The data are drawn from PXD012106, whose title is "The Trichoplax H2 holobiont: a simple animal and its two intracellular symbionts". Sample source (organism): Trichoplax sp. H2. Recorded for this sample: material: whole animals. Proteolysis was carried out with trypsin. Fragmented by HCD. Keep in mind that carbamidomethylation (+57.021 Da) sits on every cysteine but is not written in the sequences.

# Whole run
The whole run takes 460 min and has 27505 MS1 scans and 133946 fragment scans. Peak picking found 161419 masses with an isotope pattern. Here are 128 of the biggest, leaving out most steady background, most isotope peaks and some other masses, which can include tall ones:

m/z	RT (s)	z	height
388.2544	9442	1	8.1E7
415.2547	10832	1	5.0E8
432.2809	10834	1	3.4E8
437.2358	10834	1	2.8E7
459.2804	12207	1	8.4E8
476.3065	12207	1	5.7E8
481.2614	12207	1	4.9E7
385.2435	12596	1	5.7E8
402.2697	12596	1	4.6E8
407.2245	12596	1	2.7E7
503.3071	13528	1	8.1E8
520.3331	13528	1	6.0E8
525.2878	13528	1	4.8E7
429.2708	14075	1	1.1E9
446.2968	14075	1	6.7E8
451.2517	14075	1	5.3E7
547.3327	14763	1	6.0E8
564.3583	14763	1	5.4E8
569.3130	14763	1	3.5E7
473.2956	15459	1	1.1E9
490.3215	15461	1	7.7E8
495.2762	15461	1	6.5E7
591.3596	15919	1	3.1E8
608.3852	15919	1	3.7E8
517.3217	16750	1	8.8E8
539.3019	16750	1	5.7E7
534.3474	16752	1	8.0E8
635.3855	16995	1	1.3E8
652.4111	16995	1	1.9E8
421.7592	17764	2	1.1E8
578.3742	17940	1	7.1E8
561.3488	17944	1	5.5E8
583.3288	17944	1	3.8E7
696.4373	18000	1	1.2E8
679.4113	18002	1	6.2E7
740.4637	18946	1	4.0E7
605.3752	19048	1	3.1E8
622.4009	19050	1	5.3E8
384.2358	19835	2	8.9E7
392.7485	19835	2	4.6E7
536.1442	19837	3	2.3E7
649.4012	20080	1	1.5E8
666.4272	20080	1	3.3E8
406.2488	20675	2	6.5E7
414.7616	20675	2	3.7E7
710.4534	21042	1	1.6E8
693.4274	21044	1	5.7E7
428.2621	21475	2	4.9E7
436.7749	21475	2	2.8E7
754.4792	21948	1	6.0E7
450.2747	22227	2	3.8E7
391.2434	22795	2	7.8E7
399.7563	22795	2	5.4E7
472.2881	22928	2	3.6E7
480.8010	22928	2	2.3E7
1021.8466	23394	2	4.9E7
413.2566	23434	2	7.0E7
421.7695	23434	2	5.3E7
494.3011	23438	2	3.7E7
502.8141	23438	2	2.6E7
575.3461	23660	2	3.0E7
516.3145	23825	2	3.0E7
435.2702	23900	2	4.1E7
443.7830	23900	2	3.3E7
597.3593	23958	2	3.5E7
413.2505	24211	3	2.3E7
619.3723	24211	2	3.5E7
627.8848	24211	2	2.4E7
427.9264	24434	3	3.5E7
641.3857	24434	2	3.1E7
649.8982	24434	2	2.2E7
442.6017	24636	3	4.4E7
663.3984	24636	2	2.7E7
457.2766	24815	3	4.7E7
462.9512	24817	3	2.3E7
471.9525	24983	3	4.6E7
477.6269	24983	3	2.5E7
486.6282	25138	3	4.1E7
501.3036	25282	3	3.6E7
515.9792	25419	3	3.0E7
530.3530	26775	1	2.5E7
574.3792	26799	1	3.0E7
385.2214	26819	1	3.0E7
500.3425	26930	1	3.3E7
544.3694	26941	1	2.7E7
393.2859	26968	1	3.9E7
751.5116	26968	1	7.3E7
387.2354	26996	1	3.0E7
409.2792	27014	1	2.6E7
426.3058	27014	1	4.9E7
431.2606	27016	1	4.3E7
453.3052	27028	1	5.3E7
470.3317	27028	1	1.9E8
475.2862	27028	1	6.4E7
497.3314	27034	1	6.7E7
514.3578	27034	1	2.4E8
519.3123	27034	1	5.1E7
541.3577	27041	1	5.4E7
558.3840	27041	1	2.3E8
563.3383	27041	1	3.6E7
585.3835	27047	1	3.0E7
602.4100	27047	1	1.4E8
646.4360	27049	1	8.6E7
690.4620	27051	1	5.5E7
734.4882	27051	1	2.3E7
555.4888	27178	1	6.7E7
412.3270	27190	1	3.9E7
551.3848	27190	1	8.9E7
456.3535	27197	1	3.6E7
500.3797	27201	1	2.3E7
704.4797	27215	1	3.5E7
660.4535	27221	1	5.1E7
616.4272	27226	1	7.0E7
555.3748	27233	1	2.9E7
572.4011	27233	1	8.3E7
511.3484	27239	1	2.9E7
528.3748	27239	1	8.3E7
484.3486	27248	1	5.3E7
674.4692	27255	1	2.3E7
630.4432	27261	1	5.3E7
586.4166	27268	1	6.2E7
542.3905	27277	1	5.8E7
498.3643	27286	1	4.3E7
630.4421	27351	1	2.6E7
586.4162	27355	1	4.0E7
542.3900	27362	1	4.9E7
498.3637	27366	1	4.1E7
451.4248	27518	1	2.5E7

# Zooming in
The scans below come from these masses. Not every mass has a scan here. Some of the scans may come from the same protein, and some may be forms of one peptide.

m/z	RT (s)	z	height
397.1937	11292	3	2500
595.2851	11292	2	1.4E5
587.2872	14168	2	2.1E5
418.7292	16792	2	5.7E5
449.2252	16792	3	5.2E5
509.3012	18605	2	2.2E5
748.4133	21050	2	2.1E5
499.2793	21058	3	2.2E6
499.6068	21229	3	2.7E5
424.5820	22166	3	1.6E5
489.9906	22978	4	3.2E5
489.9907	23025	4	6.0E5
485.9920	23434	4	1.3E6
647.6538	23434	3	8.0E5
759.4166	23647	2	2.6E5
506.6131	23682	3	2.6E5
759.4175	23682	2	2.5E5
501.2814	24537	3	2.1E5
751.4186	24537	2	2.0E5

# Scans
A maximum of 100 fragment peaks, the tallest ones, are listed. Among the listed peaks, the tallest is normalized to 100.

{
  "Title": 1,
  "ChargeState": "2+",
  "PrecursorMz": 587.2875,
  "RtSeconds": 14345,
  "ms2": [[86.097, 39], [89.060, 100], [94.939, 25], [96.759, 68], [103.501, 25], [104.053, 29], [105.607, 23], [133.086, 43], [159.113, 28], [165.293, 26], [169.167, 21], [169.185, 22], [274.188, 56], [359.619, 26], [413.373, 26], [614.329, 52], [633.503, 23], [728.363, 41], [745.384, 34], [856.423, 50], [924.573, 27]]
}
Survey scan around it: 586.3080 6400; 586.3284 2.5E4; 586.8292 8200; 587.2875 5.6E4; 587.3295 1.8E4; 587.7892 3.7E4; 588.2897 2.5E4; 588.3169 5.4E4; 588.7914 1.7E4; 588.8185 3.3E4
Assigned peaks:
Imm-M: 104.053
a2: 159.113
y2: 274.188
y5: 614.329
y6: 728.363
y8: 856.423
Matches:
1. VSMGANPQDVR | high
Protein: Heat shock protein 60 (TRIADDRAFT_54071, B3RR11, Trichoplax adhaerens)

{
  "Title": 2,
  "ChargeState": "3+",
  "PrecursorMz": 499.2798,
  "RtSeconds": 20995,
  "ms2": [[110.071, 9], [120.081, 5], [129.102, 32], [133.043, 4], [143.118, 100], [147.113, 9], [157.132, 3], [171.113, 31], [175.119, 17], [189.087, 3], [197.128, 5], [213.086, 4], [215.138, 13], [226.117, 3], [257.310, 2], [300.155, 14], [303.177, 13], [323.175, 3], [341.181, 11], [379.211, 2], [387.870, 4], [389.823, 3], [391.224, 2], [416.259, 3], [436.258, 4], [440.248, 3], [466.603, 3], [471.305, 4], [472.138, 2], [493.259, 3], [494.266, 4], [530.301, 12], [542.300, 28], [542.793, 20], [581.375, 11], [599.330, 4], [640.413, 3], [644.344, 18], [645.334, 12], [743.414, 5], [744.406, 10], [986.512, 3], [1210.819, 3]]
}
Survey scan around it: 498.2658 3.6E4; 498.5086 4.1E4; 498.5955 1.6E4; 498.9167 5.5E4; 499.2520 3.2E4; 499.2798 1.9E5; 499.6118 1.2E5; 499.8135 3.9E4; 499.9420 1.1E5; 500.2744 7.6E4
Assigned peaks:
a2: 143.118
b2: 171.113
y1: 175.119
int PD: 213.086
b3: 300.155
y3: 303.177
int PDK: 341.181
y4: 416.259
y8(2+): 436.258
int PDKV: 440.248
y5: 530.301
y10(2+): 542.300
y6: 644.344
y7: 743.414
Matches:
1. GIELPDKVNNIGAR | very high
Protein: Heat shock protein 60 (TRIADDRAFT_54071, B3RR11, Trichoplax adhaerens)

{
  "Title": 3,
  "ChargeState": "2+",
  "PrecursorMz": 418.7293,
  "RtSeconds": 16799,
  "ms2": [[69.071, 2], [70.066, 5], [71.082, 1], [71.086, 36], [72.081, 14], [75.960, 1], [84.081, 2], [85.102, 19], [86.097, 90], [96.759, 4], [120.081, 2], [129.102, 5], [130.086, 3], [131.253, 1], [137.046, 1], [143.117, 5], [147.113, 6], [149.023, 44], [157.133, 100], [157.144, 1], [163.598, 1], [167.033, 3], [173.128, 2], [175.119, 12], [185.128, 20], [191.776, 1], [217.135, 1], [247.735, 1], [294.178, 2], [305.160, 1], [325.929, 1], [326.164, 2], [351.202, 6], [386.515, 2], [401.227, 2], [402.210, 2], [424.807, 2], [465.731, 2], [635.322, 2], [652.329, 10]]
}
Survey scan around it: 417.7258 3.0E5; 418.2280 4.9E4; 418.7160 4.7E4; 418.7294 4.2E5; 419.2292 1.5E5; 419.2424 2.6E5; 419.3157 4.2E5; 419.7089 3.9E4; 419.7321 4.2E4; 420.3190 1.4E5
Assigned peaks:
Imm-K-NH3: 84.081
Imm-L/I: 86.097
Imm-F: 120.081
y1-H2O: 129.102
y1-NH3: 130.086
y1: 147.113
a2: 157.133
b2: 185.128
y2: 294.178
y3: 351.202
y6: 652.329
Matches:
1. AIATEGFK | very low
Protein: Heat shock protein 60 (TRIADDRAFT_54071, B3RR11, Trichoplax adhaerens), if the peptide is right

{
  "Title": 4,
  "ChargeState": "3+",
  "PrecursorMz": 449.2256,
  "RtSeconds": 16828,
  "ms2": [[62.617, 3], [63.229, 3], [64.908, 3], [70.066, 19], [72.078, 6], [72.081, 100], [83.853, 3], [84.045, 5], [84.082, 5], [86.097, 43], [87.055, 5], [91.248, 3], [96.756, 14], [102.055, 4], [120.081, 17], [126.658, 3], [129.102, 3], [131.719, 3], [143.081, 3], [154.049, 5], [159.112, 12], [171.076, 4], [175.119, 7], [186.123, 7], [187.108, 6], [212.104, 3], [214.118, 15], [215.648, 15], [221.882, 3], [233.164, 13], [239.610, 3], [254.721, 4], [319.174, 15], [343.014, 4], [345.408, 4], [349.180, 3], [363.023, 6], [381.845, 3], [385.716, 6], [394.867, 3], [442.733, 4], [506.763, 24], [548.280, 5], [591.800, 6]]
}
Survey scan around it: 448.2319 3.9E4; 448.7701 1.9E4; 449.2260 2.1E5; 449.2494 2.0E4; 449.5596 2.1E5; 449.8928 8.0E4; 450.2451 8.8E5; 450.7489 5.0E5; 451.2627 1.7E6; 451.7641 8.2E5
Assigned peaks:
Imm-P: 70.066
Imm-V: 72.081
Imm-Q-NH3: 84.045
Imm-N: 87.055
a2: 159.112
y1: 175.119
b2: 187.108
int NP: 212.104
y3(2+): 215.648
y6(2+): 385.716
y7(2+): 442.733
y9(2+): 506.763
Matches:
1. VSM(ox)GANPQDVRR | very high
Protein: Heat shock protein 60 (TRIADDRAFT_54071, B3RR11, Trichoplax adhaerens)

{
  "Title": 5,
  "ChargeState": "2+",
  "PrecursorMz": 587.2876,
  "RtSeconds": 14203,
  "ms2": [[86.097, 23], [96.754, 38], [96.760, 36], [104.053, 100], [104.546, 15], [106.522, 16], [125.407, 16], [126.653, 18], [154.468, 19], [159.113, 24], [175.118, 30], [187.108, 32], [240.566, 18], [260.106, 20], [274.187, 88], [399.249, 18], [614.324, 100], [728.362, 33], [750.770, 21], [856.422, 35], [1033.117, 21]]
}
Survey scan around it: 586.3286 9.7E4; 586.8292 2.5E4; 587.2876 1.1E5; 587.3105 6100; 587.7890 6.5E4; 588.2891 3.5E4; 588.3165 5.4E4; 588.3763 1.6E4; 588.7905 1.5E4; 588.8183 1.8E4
Same precursor as scan 1, but 2 min earlier. Recurring here: that scan's y2, y5, y6 and y8.
Assigned peaks:
Imm-M: 104.053
a2: 159.113
y1: 175.118
b2: 187.108
int MGA: 260.106
y2: 274.187
y5: 614.324
y6: 728.362
y8: 856.422
Matches:
1. VSMGANPQDVR | very high
Protein: Heat shock protein 60 (TRIADDRAFT_54071, B3RR11, Trichoplax adhaerens)

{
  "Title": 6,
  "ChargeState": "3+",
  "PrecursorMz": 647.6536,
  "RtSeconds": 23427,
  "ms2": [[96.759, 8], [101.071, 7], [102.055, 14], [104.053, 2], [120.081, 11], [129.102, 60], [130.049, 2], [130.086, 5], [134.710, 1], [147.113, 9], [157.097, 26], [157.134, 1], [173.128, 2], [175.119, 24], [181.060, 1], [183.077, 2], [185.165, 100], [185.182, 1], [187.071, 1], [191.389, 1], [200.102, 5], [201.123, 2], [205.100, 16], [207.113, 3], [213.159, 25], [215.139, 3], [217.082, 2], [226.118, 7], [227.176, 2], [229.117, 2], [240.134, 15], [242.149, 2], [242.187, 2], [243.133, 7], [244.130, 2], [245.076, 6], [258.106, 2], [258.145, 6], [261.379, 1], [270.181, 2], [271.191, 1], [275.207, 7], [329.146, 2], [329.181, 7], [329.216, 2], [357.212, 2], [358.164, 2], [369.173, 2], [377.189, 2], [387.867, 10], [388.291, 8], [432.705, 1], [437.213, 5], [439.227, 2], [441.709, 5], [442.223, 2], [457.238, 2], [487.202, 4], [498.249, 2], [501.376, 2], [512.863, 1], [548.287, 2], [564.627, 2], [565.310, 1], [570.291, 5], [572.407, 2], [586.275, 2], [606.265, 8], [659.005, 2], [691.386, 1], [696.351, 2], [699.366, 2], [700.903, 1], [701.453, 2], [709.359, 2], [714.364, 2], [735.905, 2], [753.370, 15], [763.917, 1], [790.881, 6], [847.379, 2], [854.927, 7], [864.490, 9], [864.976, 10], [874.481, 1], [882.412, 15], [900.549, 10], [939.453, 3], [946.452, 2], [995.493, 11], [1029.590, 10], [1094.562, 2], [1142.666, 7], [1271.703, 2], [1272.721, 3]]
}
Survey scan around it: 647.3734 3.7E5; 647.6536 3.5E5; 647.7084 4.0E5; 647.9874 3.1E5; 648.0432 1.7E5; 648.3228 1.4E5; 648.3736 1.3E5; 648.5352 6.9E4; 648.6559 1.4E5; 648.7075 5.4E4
Assigned peaks:
Imm-E: 102.055
Imm-M: 104.053
Imm-F: 120.081
y1: 175.119
a2: 205.100
y6(2+): 377.189
y7-H2O(2+): 432.705
y3: 437.213
y7(2+): 441.709
int DELE: 487.202
y8(2+): 498.249
y4-NH3: 548.287
y4: 565.310
y14(3+): 570.291
b10-NH3(2+): 586.275
y5: 696.351
y6: 753.370
y13(2+): 790.881
b7: 847.379
y14(2+): 854.927
y7: 882.412
b8: 946.452
y8: 995.493
y9: 1094.562
Matches:
1. TMKDELEVIEGMKFDR | very high
Protein: Heat shock protein 60 (TRIADDRAFT_54071, B3RR11, Trichoplax adhaerens)
Apparently also in the isolation window: LVGSLAQEIEAQEAILKK, 3+, precursor 647.37. Ions: y1 147.113, b2 213.159, b3 270.181, y2 275.207, b4 357.212, y3 388.291, y4 501.376, y5 572.407, y6 701.453, y8 900.549, y9 1029.590

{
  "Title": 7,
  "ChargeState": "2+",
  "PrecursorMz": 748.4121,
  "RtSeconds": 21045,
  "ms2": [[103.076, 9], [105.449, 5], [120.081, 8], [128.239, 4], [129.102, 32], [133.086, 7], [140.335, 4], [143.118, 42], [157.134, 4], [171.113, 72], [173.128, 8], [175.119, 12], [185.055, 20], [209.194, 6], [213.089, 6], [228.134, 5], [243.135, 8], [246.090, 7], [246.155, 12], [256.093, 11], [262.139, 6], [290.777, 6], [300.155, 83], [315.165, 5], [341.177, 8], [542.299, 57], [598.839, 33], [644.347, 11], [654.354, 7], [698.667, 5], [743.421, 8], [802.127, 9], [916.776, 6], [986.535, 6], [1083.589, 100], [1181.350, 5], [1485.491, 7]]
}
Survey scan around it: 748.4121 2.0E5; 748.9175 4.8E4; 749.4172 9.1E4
Same neutral mass as scan 2, at another charge. The peaks in common include that scan's b2, b3, y1, y6, y7 and y10(2+).
Assigned peaks:
a2: 143.118
b2: 171.113
y1: 175.119
int PD: 213.089
int NI: 228.134
int IE: 243.135
y2: 246.155
b3: 300.155
y10(2+): 542.299
y11(2+): 598.839
y6: 644.347
y12-H2O(2+): 654.354
y7: 743.421
y9: 986.535
y10: 1083.589
Matches:
1. GIELPDKVNNIGAR | very high
Protein: Heat shock protein 60 (TRIADDRAFT_54071, B3RR11, Trichoplax adhaerens)

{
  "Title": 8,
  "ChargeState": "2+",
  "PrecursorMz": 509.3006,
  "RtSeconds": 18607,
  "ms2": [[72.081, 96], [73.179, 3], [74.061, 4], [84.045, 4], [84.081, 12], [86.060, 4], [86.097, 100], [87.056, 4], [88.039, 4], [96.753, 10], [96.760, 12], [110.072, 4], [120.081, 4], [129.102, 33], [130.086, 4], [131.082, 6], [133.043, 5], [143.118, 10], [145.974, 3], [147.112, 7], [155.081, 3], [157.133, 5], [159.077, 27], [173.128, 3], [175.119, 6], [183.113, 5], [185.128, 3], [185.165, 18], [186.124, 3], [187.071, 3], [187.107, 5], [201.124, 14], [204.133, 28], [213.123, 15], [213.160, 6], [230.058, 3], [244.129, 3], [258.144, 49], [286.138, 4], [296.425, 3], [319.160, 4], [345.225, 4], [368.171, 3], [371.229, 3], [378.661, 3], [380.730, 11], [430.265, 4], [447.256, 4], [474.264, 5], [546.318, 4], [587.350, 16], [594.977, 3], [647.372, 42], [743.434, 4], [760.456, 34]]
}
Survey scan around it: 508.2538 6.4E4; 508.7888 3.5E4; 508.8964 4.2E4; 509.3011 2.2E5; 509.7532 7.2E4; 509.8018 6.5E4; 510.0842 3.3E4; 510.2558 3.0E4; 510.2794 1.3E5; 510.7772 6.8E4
Assigned peaks:
Imm-V: 72.081
a1: 74.061
Imm-K-NH3: 84.081
Imm-L/I: 86.097
Imm-D: 88.039
y1-H2O: 129.102
y1-NH3: 130.086
a2: 131.082
y1: 147.112
b2: 159.077
int TV-CO: 173.128
int TV-H2O: 183.113
int VI-CO: 185.165
y2-H2O: 186.124
y2-NH3: 187.107
int TV: 201.124
y2: 204.133
int VI: 213.160
int KD: 244.129
b3: 258.144
y3: 319.160
b4: 371.229
y7(2+): 380.730
y8(2+): 430.265
y4: 447.256
y5: 546.318
y6: 647.372
y7-NH3: 743.434
y7: 760.456
Matches:
1. TGVITVKDGK | very high
Protein: Heat shock protein 60 (TRIADDRAFT_54071, B3RR11, Trichoplax adhaerens)

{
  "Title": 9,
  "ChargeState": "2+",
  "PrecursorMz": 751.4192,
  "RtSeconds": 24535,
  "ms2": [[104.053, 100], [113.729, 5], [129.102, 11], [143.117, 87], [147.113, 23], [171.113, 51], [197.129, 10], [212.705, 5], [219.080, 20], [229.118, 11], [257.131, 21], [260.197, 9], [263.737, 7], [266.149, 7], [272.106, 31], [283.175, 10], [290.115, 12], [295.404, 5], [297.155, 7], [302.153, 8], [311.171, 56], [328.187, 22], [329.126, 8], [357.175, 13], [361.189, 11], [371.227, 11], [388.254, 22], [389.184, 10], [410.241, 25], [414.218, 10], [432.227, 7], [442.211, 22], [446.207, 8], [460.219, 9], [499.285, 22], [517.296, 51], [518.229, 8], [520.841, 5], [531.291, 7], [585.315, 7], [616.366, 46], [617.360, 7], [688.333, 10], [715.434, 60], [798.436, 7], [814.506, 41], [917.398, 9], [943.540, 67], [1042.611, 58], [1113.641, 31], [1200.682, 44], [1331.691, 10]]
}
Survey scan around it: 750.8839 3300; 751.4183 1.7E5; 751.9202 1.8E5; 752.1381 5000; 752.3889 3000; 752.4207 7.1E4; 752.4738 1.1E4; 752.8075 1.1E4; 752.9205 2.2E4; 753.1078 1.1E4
Assigned peaks:
Imm-M: 104.053
y1-H2O: 129.102
a2: 143.117
y1: 147.113
b2: 171.113
int MS: 219.080
int VE: 229.118
y2: 260.197
int MSA-H2O: 272.106
int MSA: 290.115
b3: 302.153
int VEV: 328.187
int VEQ: 357.175
a4: 361.189
y3-NH3: 371.227
y3: 388.254
b4: 389.184
a5: 432.227
b5-H2O: 442.211
b5: 460.219
y4-H2O: 499.285
y4: 517.296
y5: 616.366
b7: 688.333
y6: 715.434
y7: 814.506
y8: 943.540
y9: 1042.611
y10: 1113.641
y11: 1200.682
Matches:
1. GIMSAVEVVVEQLK | very high
Protein: Heat shock protein 60 (TRIADDRAFT_54071, B3RR11, Trichoplax adhaerens)

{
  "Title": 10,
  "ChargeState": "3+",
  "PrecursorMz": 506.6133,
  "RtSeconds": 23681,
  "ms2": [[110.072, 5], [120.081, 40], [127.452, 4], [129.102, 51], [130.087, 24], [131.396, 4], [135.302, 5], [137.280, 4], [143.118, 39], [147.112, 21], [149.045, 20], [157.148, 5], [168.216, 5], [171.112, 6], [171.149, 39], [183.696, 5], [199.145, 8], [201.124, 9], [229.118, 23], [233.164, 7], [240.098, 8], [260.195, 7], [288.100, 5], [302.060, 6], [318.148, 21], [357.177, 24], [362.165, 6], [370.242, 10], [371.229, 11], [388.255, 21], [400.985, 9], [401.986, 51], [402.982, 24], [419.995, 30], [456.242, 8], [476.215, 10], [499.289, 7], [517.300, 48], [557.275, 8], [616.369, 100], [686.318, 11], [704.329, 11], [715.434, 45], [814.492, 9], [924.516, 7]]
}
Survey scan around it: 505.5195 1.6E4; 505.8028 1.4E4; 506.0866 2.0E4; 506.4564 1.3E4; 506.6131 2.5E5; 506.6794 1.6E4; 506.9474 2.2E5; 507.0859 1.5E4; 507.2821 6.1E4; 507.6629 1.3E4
Relative to scan 9, this peptide measures about 15.99 Da heavier. The peaks in common include that scan's b2, y1, y2, y3, y4, y5, y6 and y7. Shifted by that mass: that scan's b3 to 318.148, b5 to 476.215, b7 to 704.329.
Assigned peaks:
y1-H2O: 129.102
y1-NH3: 130.087
a2: 143.118
y1: 147.112
b2: 171.112
int VV-CO: 171.149
int VV: 199.145
int VE-CO: 201.124
int VE: 229.118
y2: 260.195
b3: 318.148
int VEQ: 357.177
y3-H2O: 370.242
y3-NH3: 371.229
y3: 388.255
int VVEQ: 456.242
b5: 476.215
y4-H2O: 499.289
y4: 517.300
b6-H2O: 557.275
y5: 616.369
b7-H2O: 686.318
b7: 704.329
y6: 715.434
y7: 814.492
Matches:
1. GIM(ox)SAVEVVVEQLK | very high
Protein: Heat shock protein 60 (TRIADDRAFT_54071, B3RR11, Trichoplax adhaerens)

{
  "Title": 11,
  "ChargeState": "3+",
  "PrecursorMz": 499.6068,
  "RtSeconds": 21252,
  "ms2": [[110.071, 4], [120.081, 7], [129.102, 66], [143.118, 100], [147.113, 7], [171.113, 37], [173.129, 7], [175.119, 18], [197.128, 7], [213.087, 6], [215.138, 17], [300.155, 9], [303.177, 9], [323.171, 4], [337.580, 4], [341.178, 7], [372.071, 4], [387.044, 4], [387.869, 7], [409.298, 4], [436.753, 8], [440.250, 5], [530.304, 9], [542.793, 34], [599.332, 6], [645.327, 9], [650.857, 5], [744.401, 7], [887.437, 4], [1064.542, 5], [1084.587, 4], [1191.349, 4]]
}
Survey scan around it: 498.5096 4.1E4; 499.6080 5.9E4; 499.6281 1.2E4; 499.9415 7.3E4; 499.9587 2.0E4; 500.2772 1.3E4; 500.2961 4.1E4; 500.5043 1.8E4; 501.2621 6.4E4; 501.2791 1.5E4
Relative to scan 2, the neutral mass is about 0.98 Da heavier. The peaks in common include that scan's b2, b3, y1, y3 and y5. Moved by the same mass, divided by the ion's charge: scan 2's y6 to 645.327, y7 to 744.401, y8(2+) to 436.753, y10(2+) to 542.793.
Assigned peaks:
a2: 143.118
b2: 171.113
y1: 175.119
int PD: 213.087
b3: 300.155
y3: 303.177
y6(2+): 323.171
y8(2+): 436.753
int PDKV: 440.250
y5: 530.304
y10(2+): 542.793
y11(2+): 599.332
y6: 645.327
y7: 744.401
b10-NH3: 1064.542
y10: 1084.587
Matches:
1. GIELPDKVN(deam)NIGAR | high
Protein: Heat shock protein 60 (TRIADDRAFT_54071, B3RR11, Trichoplax adhaerens)

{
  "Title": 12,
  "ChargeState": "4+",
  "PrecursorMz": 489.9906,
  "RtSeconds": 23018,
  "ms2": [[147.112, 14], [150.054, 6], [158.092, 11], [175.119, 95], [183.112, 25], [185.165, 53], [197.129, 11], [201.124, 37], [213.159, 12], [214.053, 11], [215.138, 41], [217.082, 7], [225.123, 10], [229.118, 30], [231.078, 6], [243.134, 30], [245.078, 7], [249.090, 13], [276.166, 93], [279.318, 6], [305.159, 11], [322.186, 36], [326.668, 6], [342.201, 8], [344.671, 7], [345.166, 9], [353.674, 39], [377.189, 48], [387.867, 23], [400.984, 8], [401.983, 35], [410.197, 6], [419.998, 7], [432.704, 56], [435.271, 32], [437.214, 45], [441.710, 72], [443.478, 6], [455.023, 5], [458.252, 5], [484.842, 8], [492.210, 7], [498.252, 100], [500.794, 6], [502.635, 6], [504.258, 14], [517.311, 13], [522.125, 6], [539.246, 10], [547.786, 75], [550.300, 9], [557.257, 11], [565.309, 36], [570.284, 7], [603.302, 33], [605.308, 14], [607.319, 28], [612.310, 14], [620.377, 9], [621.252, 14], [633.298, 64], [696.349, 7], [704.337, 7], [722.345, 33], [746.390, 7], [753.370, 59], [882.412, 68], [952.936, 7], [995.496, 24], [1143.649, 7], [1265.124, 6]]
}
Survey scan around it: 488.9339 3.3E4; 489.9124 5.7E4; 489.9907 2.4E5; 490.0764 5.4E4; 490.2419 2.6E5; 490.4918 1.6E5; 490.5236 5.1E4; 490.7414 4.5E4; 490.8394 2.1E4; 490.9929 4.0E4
Against scan 6, the neutral mass is about 15.99 Da heavier. The peaks in common include that scan's y4, y5, y6, y7, y7(2+), y8, y8(2+) and y14(3+).
Assigned peaks:
y1-NH3: 158.092
y1: 175.119
int VI-CO: 185.165
int EV-CO: 201.124
int VI: 213.159
int EL-CO: 215.138
int DE-CO: 217.082
int EL-H2O: 225.123
int EV: 229.118
b2-H2O: 231.078
int EL: 243.134
int DE: 245.078
b2: 249.090
int LEV: 342.201
b3: 377.189
y7-H2O(2+): 432.704
y3: 437.214
y7(2+): 441.710
b4: 492.210
y8(2+): 498.252
y9(2+): 547.786
b5-CH4SO: 557.257
y4: 565.309
y14(3+): 570.284
y10-H2O(2+): 603.302
y10(2+): 612.310
b5: 621.252
y5: 696.349
y6: 753.370
y7: 882.412
y8: 995.496
Matches:
1. TM(ox)KDELEVIEGMKFDR | very high
Protein: Heat shock protein 60 (TRIADDRAFT_54071, B3RR11, Trichoplax adhaerens)

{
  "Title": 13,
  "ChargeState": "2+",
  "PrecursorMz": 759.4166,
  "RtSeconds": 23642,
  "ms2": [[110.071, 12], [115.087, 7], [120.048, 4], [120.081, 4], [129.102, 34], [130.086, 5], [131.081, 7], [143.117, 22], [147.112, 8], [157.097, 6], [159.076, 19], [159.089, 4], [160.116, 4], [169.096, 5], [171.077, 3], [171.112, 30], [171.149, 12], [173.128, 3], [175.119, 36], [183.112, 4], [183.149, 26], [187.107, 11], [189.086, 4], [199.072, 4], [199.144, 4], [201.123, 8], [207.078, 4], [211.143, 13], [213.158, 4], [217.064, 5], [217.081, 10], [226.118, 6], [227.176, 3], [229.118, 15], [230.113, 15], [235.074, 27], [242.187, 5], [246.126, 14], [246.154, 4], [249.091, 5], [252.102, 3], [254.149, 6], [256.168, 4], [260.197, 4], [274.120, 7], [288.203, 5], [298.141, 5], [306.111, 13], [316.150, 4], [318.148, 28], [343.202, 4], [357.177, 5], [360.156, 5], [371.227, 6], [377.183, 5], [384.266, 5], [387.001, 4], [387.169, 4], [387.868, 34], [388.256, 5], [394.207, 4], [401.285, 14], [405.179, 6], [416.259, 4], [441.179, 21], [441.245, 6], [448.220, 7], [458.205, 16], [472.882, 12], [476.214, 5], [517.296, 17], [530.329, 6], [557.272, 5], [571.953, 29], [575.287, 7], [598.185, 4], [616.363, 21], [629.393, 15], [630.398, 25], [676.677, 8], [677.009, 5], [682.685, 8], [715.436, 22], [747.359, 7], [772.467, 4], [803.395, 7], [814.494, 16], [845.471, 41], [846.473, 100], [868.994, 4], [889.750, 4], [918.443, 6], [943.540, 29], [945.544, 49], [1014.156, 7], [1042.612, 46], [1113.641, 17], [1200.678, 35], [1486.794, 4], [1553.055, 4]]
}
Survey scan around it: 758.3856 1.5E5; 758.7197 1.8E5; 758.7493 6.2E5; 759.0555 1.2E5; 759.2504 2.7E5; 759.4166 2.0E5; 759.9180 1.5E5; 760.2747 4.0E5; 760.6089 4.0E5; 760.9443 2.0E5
Same neutral mass as scan 10, in a different charge state. Recurring here: that scan's b5, y1, y2, y3, y4, y5, y6 and y7.
Assigned peaks:
y1-H2O: 129.102
y1-NH3: 130.086
a2: 143.117
y1: 147.112
b2: 171.112
y2-H2O: 242.187
b3-CH4SO: 254.149
y2: 260.197
int M(ox)SA: 306.111
b3: 318.148
int VEQ: 357.177
y3-NH3: 371.227
a4: 377.183
b4-H2O: 387.169
y3: 388.256
b4: 405.179
a5: 448.220
b5-H2O: 458.205
b5: 476.214
y4: 517.296
b6-H2O: 557.272
b6: 575.287
y5: 616.363
y6: 715.436
b8: 803.395
y7: 814.494
y8: 943.540
y9: 1042.612
y10: 1113.641
y11: 1200.678
Matches:
1. GIM(ox)SAVEVVVEQLK | very high
Protein: Heat shock protein 60 (TRIADDRAFT_54071, B3RR11, Trichoplax adhaerens)

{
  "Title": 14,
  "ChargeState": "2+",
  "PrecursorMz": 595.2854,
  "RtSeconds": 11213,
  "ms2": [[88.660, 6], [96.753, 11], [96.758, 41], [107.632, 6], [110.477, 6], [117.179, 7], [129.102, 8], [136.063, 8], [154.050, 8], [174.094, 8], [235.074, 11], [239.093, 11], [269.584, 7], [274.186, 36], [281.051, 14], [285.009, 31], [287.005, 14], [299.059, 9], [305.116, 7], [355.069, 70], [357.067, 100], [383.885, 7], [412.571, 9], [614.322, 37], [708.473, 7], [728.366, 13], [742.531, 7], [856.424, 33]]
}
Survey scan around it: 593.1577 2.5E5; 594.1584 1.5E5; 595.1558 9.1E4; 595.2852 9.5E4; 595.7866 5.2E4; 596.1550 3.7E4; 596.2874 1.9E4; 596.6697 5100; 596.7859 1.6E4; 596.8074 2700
Compared with scan 5, the neutral mass is about 16.00 Da heavier. Recurring here: scan 5's y2, y5, y6 and y8.
Assigned peaks:
y2: 274.186
y5: 614.322
y6: 728.366
y8: 856.424
Matches:
1. VSM(ox)GANPQDVR | high
Protein: Heat shock protein 60 (TRIADDRAFT_54071, B3RR11, Trichoplax adhaerens)

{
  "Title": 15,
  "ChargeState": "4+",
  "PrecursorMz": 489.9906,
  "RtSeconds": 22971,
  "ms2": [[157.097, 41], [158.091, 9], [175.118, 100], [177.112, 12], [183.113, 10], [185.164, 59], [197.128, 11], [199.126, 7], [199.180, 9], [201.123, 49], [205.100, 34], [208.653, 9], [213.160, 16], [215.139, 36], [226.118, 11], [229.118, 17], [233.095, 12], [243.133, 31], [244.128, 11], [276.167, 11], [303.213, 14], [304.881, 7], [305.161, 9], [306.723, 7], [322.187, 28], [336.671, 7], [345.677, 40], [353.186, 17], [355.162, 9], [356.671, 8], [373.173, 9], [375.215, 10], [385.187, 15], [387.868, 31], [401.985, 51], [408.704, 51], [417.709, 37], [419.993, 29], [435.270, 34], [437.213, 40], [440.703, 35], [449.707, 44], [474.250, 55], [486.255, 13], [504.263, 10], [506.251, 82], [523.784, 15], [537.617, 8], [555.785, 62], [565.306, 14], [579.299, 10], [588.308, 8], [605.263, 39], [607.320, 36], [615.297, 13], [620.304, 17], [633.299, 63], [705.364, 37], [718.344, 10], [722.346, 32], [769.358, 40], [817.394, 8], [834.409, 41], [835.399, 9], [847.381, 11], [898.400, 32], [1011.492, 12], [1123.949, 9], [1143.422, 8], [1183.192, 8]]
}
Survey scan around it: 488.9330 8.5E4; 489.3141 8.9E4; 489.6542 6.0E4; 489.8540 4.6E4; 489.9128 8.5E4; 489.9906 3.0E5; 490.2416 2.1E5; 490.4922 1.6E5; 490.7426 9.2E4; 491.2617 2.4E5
Same precursor as scan 12. A modification may sit on another residue here, which would move the fragments between the two sites. Recurring here: that scan's y1, y3 and y4.
Assigned peaks:
y1-NH3: 158.091
y1: 175.118
a2: 205.100
b2: 233.095
y6-CH4SO(2+): 353.186
int KDE-H2O: 355.162
y5(2+): 356.671
int KDE: 373.173
y6(2+): 385.187
y7-CH4SO(2+): 417.709
y3: 437.213
y7-H2O(2+): 440.703
y7(2+): 449.707
y8-CH4SO(2+): 474.250
int KDEL: 486.255
y8(2+): 506.251
y9-CH4SO(2+): 523.784
y9(2+): 555.785
y4: 565.306
y10-CH4SO(2+): 588.308
b5: 605.263
y10(2+): 620.304
y6-CH4SO: 705.364
b6: 718.344
y6: 769.358
b14(2+): 834.409
b7: 847.381
y7: 898.400
y8: 1011.492
Matches:
1. TMKDELEVIEGM(ox)KFDR | very high
Protein: Heat shock protein 60 (TRIADDRAFT_54071, B3RR11, Trichoplax adhaerens)

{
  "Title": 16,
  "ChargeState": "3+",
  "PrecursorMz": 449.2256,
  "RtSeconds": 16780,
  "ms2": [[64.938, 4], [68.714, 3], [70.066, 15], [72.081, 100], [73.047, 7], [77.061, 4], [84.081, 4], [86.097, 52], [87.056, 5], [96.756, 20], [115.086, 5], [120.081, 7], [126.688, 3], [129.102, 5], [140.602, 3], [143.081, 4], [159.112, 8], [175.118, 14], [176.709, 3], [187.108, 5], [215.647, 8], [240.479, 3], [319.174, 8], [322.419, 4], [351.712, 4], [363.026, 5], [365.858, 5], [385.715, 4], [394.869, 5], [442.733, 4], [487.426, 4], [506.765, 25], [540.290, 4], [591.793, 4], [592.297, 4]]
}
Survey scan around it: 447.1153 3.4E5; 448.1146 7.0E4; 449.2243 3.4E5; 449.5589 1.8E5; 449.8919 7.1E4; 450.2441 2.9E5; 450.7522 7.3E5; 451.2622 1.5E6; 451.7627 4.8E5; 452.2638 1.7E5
The same precursor as scan 4. The peaks in common include that scan's b2, y1, y3(2+), y6(2+), y7(2+) and y9(2+).
Assigned peaks:
Imm-P: 70.066
Imm-V: 72.081
Imm-N: 87.056
a2: 159.112
y1: 175.118
b2: 187.108
y3(2+): 215.647
y6(2+): 385.715
y7(2+): 442.733
y9(2+): 506.765
Matches:
1. VSM(ox)GANPQDVRR | very high
Protein: Heat shock protein 60 (TRIADDRAFT_54071, B3RR11, Trichoplax adhaerens)

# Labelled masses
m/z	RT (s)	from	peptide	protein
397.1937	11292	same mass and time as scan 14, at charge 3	VSM(ox)GANPQDVR	Heat shock protein 60 (B3RR11)
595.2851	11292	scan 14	VSM(ox)GANPQDVR	Heat shock protein 60 (B3RR11)
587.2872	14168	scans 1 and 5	VSMGANPQDVR	Heat shock protein 60 (B3RR11)
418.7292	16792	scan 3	AIATEGFK (only a guess)	Heat shock protein 60 (B3RR11), if the peptide is right
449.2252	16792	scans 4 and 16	VSM(ox)GANPQDVRR	Heat shock protein 60 (B3RR11)
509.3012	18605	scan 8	TGVITVKDGK	Heat shock protein 60 (B3RR11)
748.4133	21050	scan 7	GIELPDKVNNIGAR	Heat shock protein 60 (B3RR11)
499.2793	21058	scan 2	GIELPDKVNNIGAR	Heat shock protein 60 (B3RR11)
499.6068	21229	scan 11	GIELPDKVN(deam)NIGAR	Heat shock protein 60 (B3RR11)
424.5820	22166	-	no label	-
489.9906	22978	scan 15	TMKDELEVIEGM(ox)KFDR	Heat shock protein 60 (B3RR11)
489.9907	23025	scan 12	TM(ox)KDELEVIEGMKFDR	Heat shock protein 60 (B3RR11)
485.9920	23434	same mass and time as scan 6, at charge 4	TMKDELEVIEGMKFDR	Heat shock protein 60 (B3RR11)
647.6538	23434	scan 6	TMKDELEVIEGMKFDR	Heat shock protein 60 (B3RR11)
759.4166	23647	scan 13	GIM(ox)SAVEVVVEQLK	Heat shock protein 60 (B3RR11)
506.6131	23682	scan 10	GIM(ox)SAVEVVVEQLK	Heat shock protein 60 (B3RR11)
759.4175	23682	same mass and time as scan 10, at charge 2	GIM(ox)SAVEVVVEQLK	Heat shock protein 60 (B3RR11)
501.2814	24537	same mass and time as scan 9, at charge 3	GIMSAVEVVVEQLK	Heat shock protein 60 (B3RR11)
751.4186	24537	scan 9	GIMSAVEVVVEQLK	Heat shock protein 60 (B3RR11)

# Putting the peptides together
- Scans 1, 2, 4, 5, 6, 7, 8, 9, 10, 11, 12, 13, 14, 15 and 16: 6 peptides of Heat shock protein 60 (TRIADDRAFT_54071, B3RR11, Trichoplax adhaerens). These scans cover residues 84-97, 132-157 and 197-222 of its 578 residues. Scan 3 may belong here too.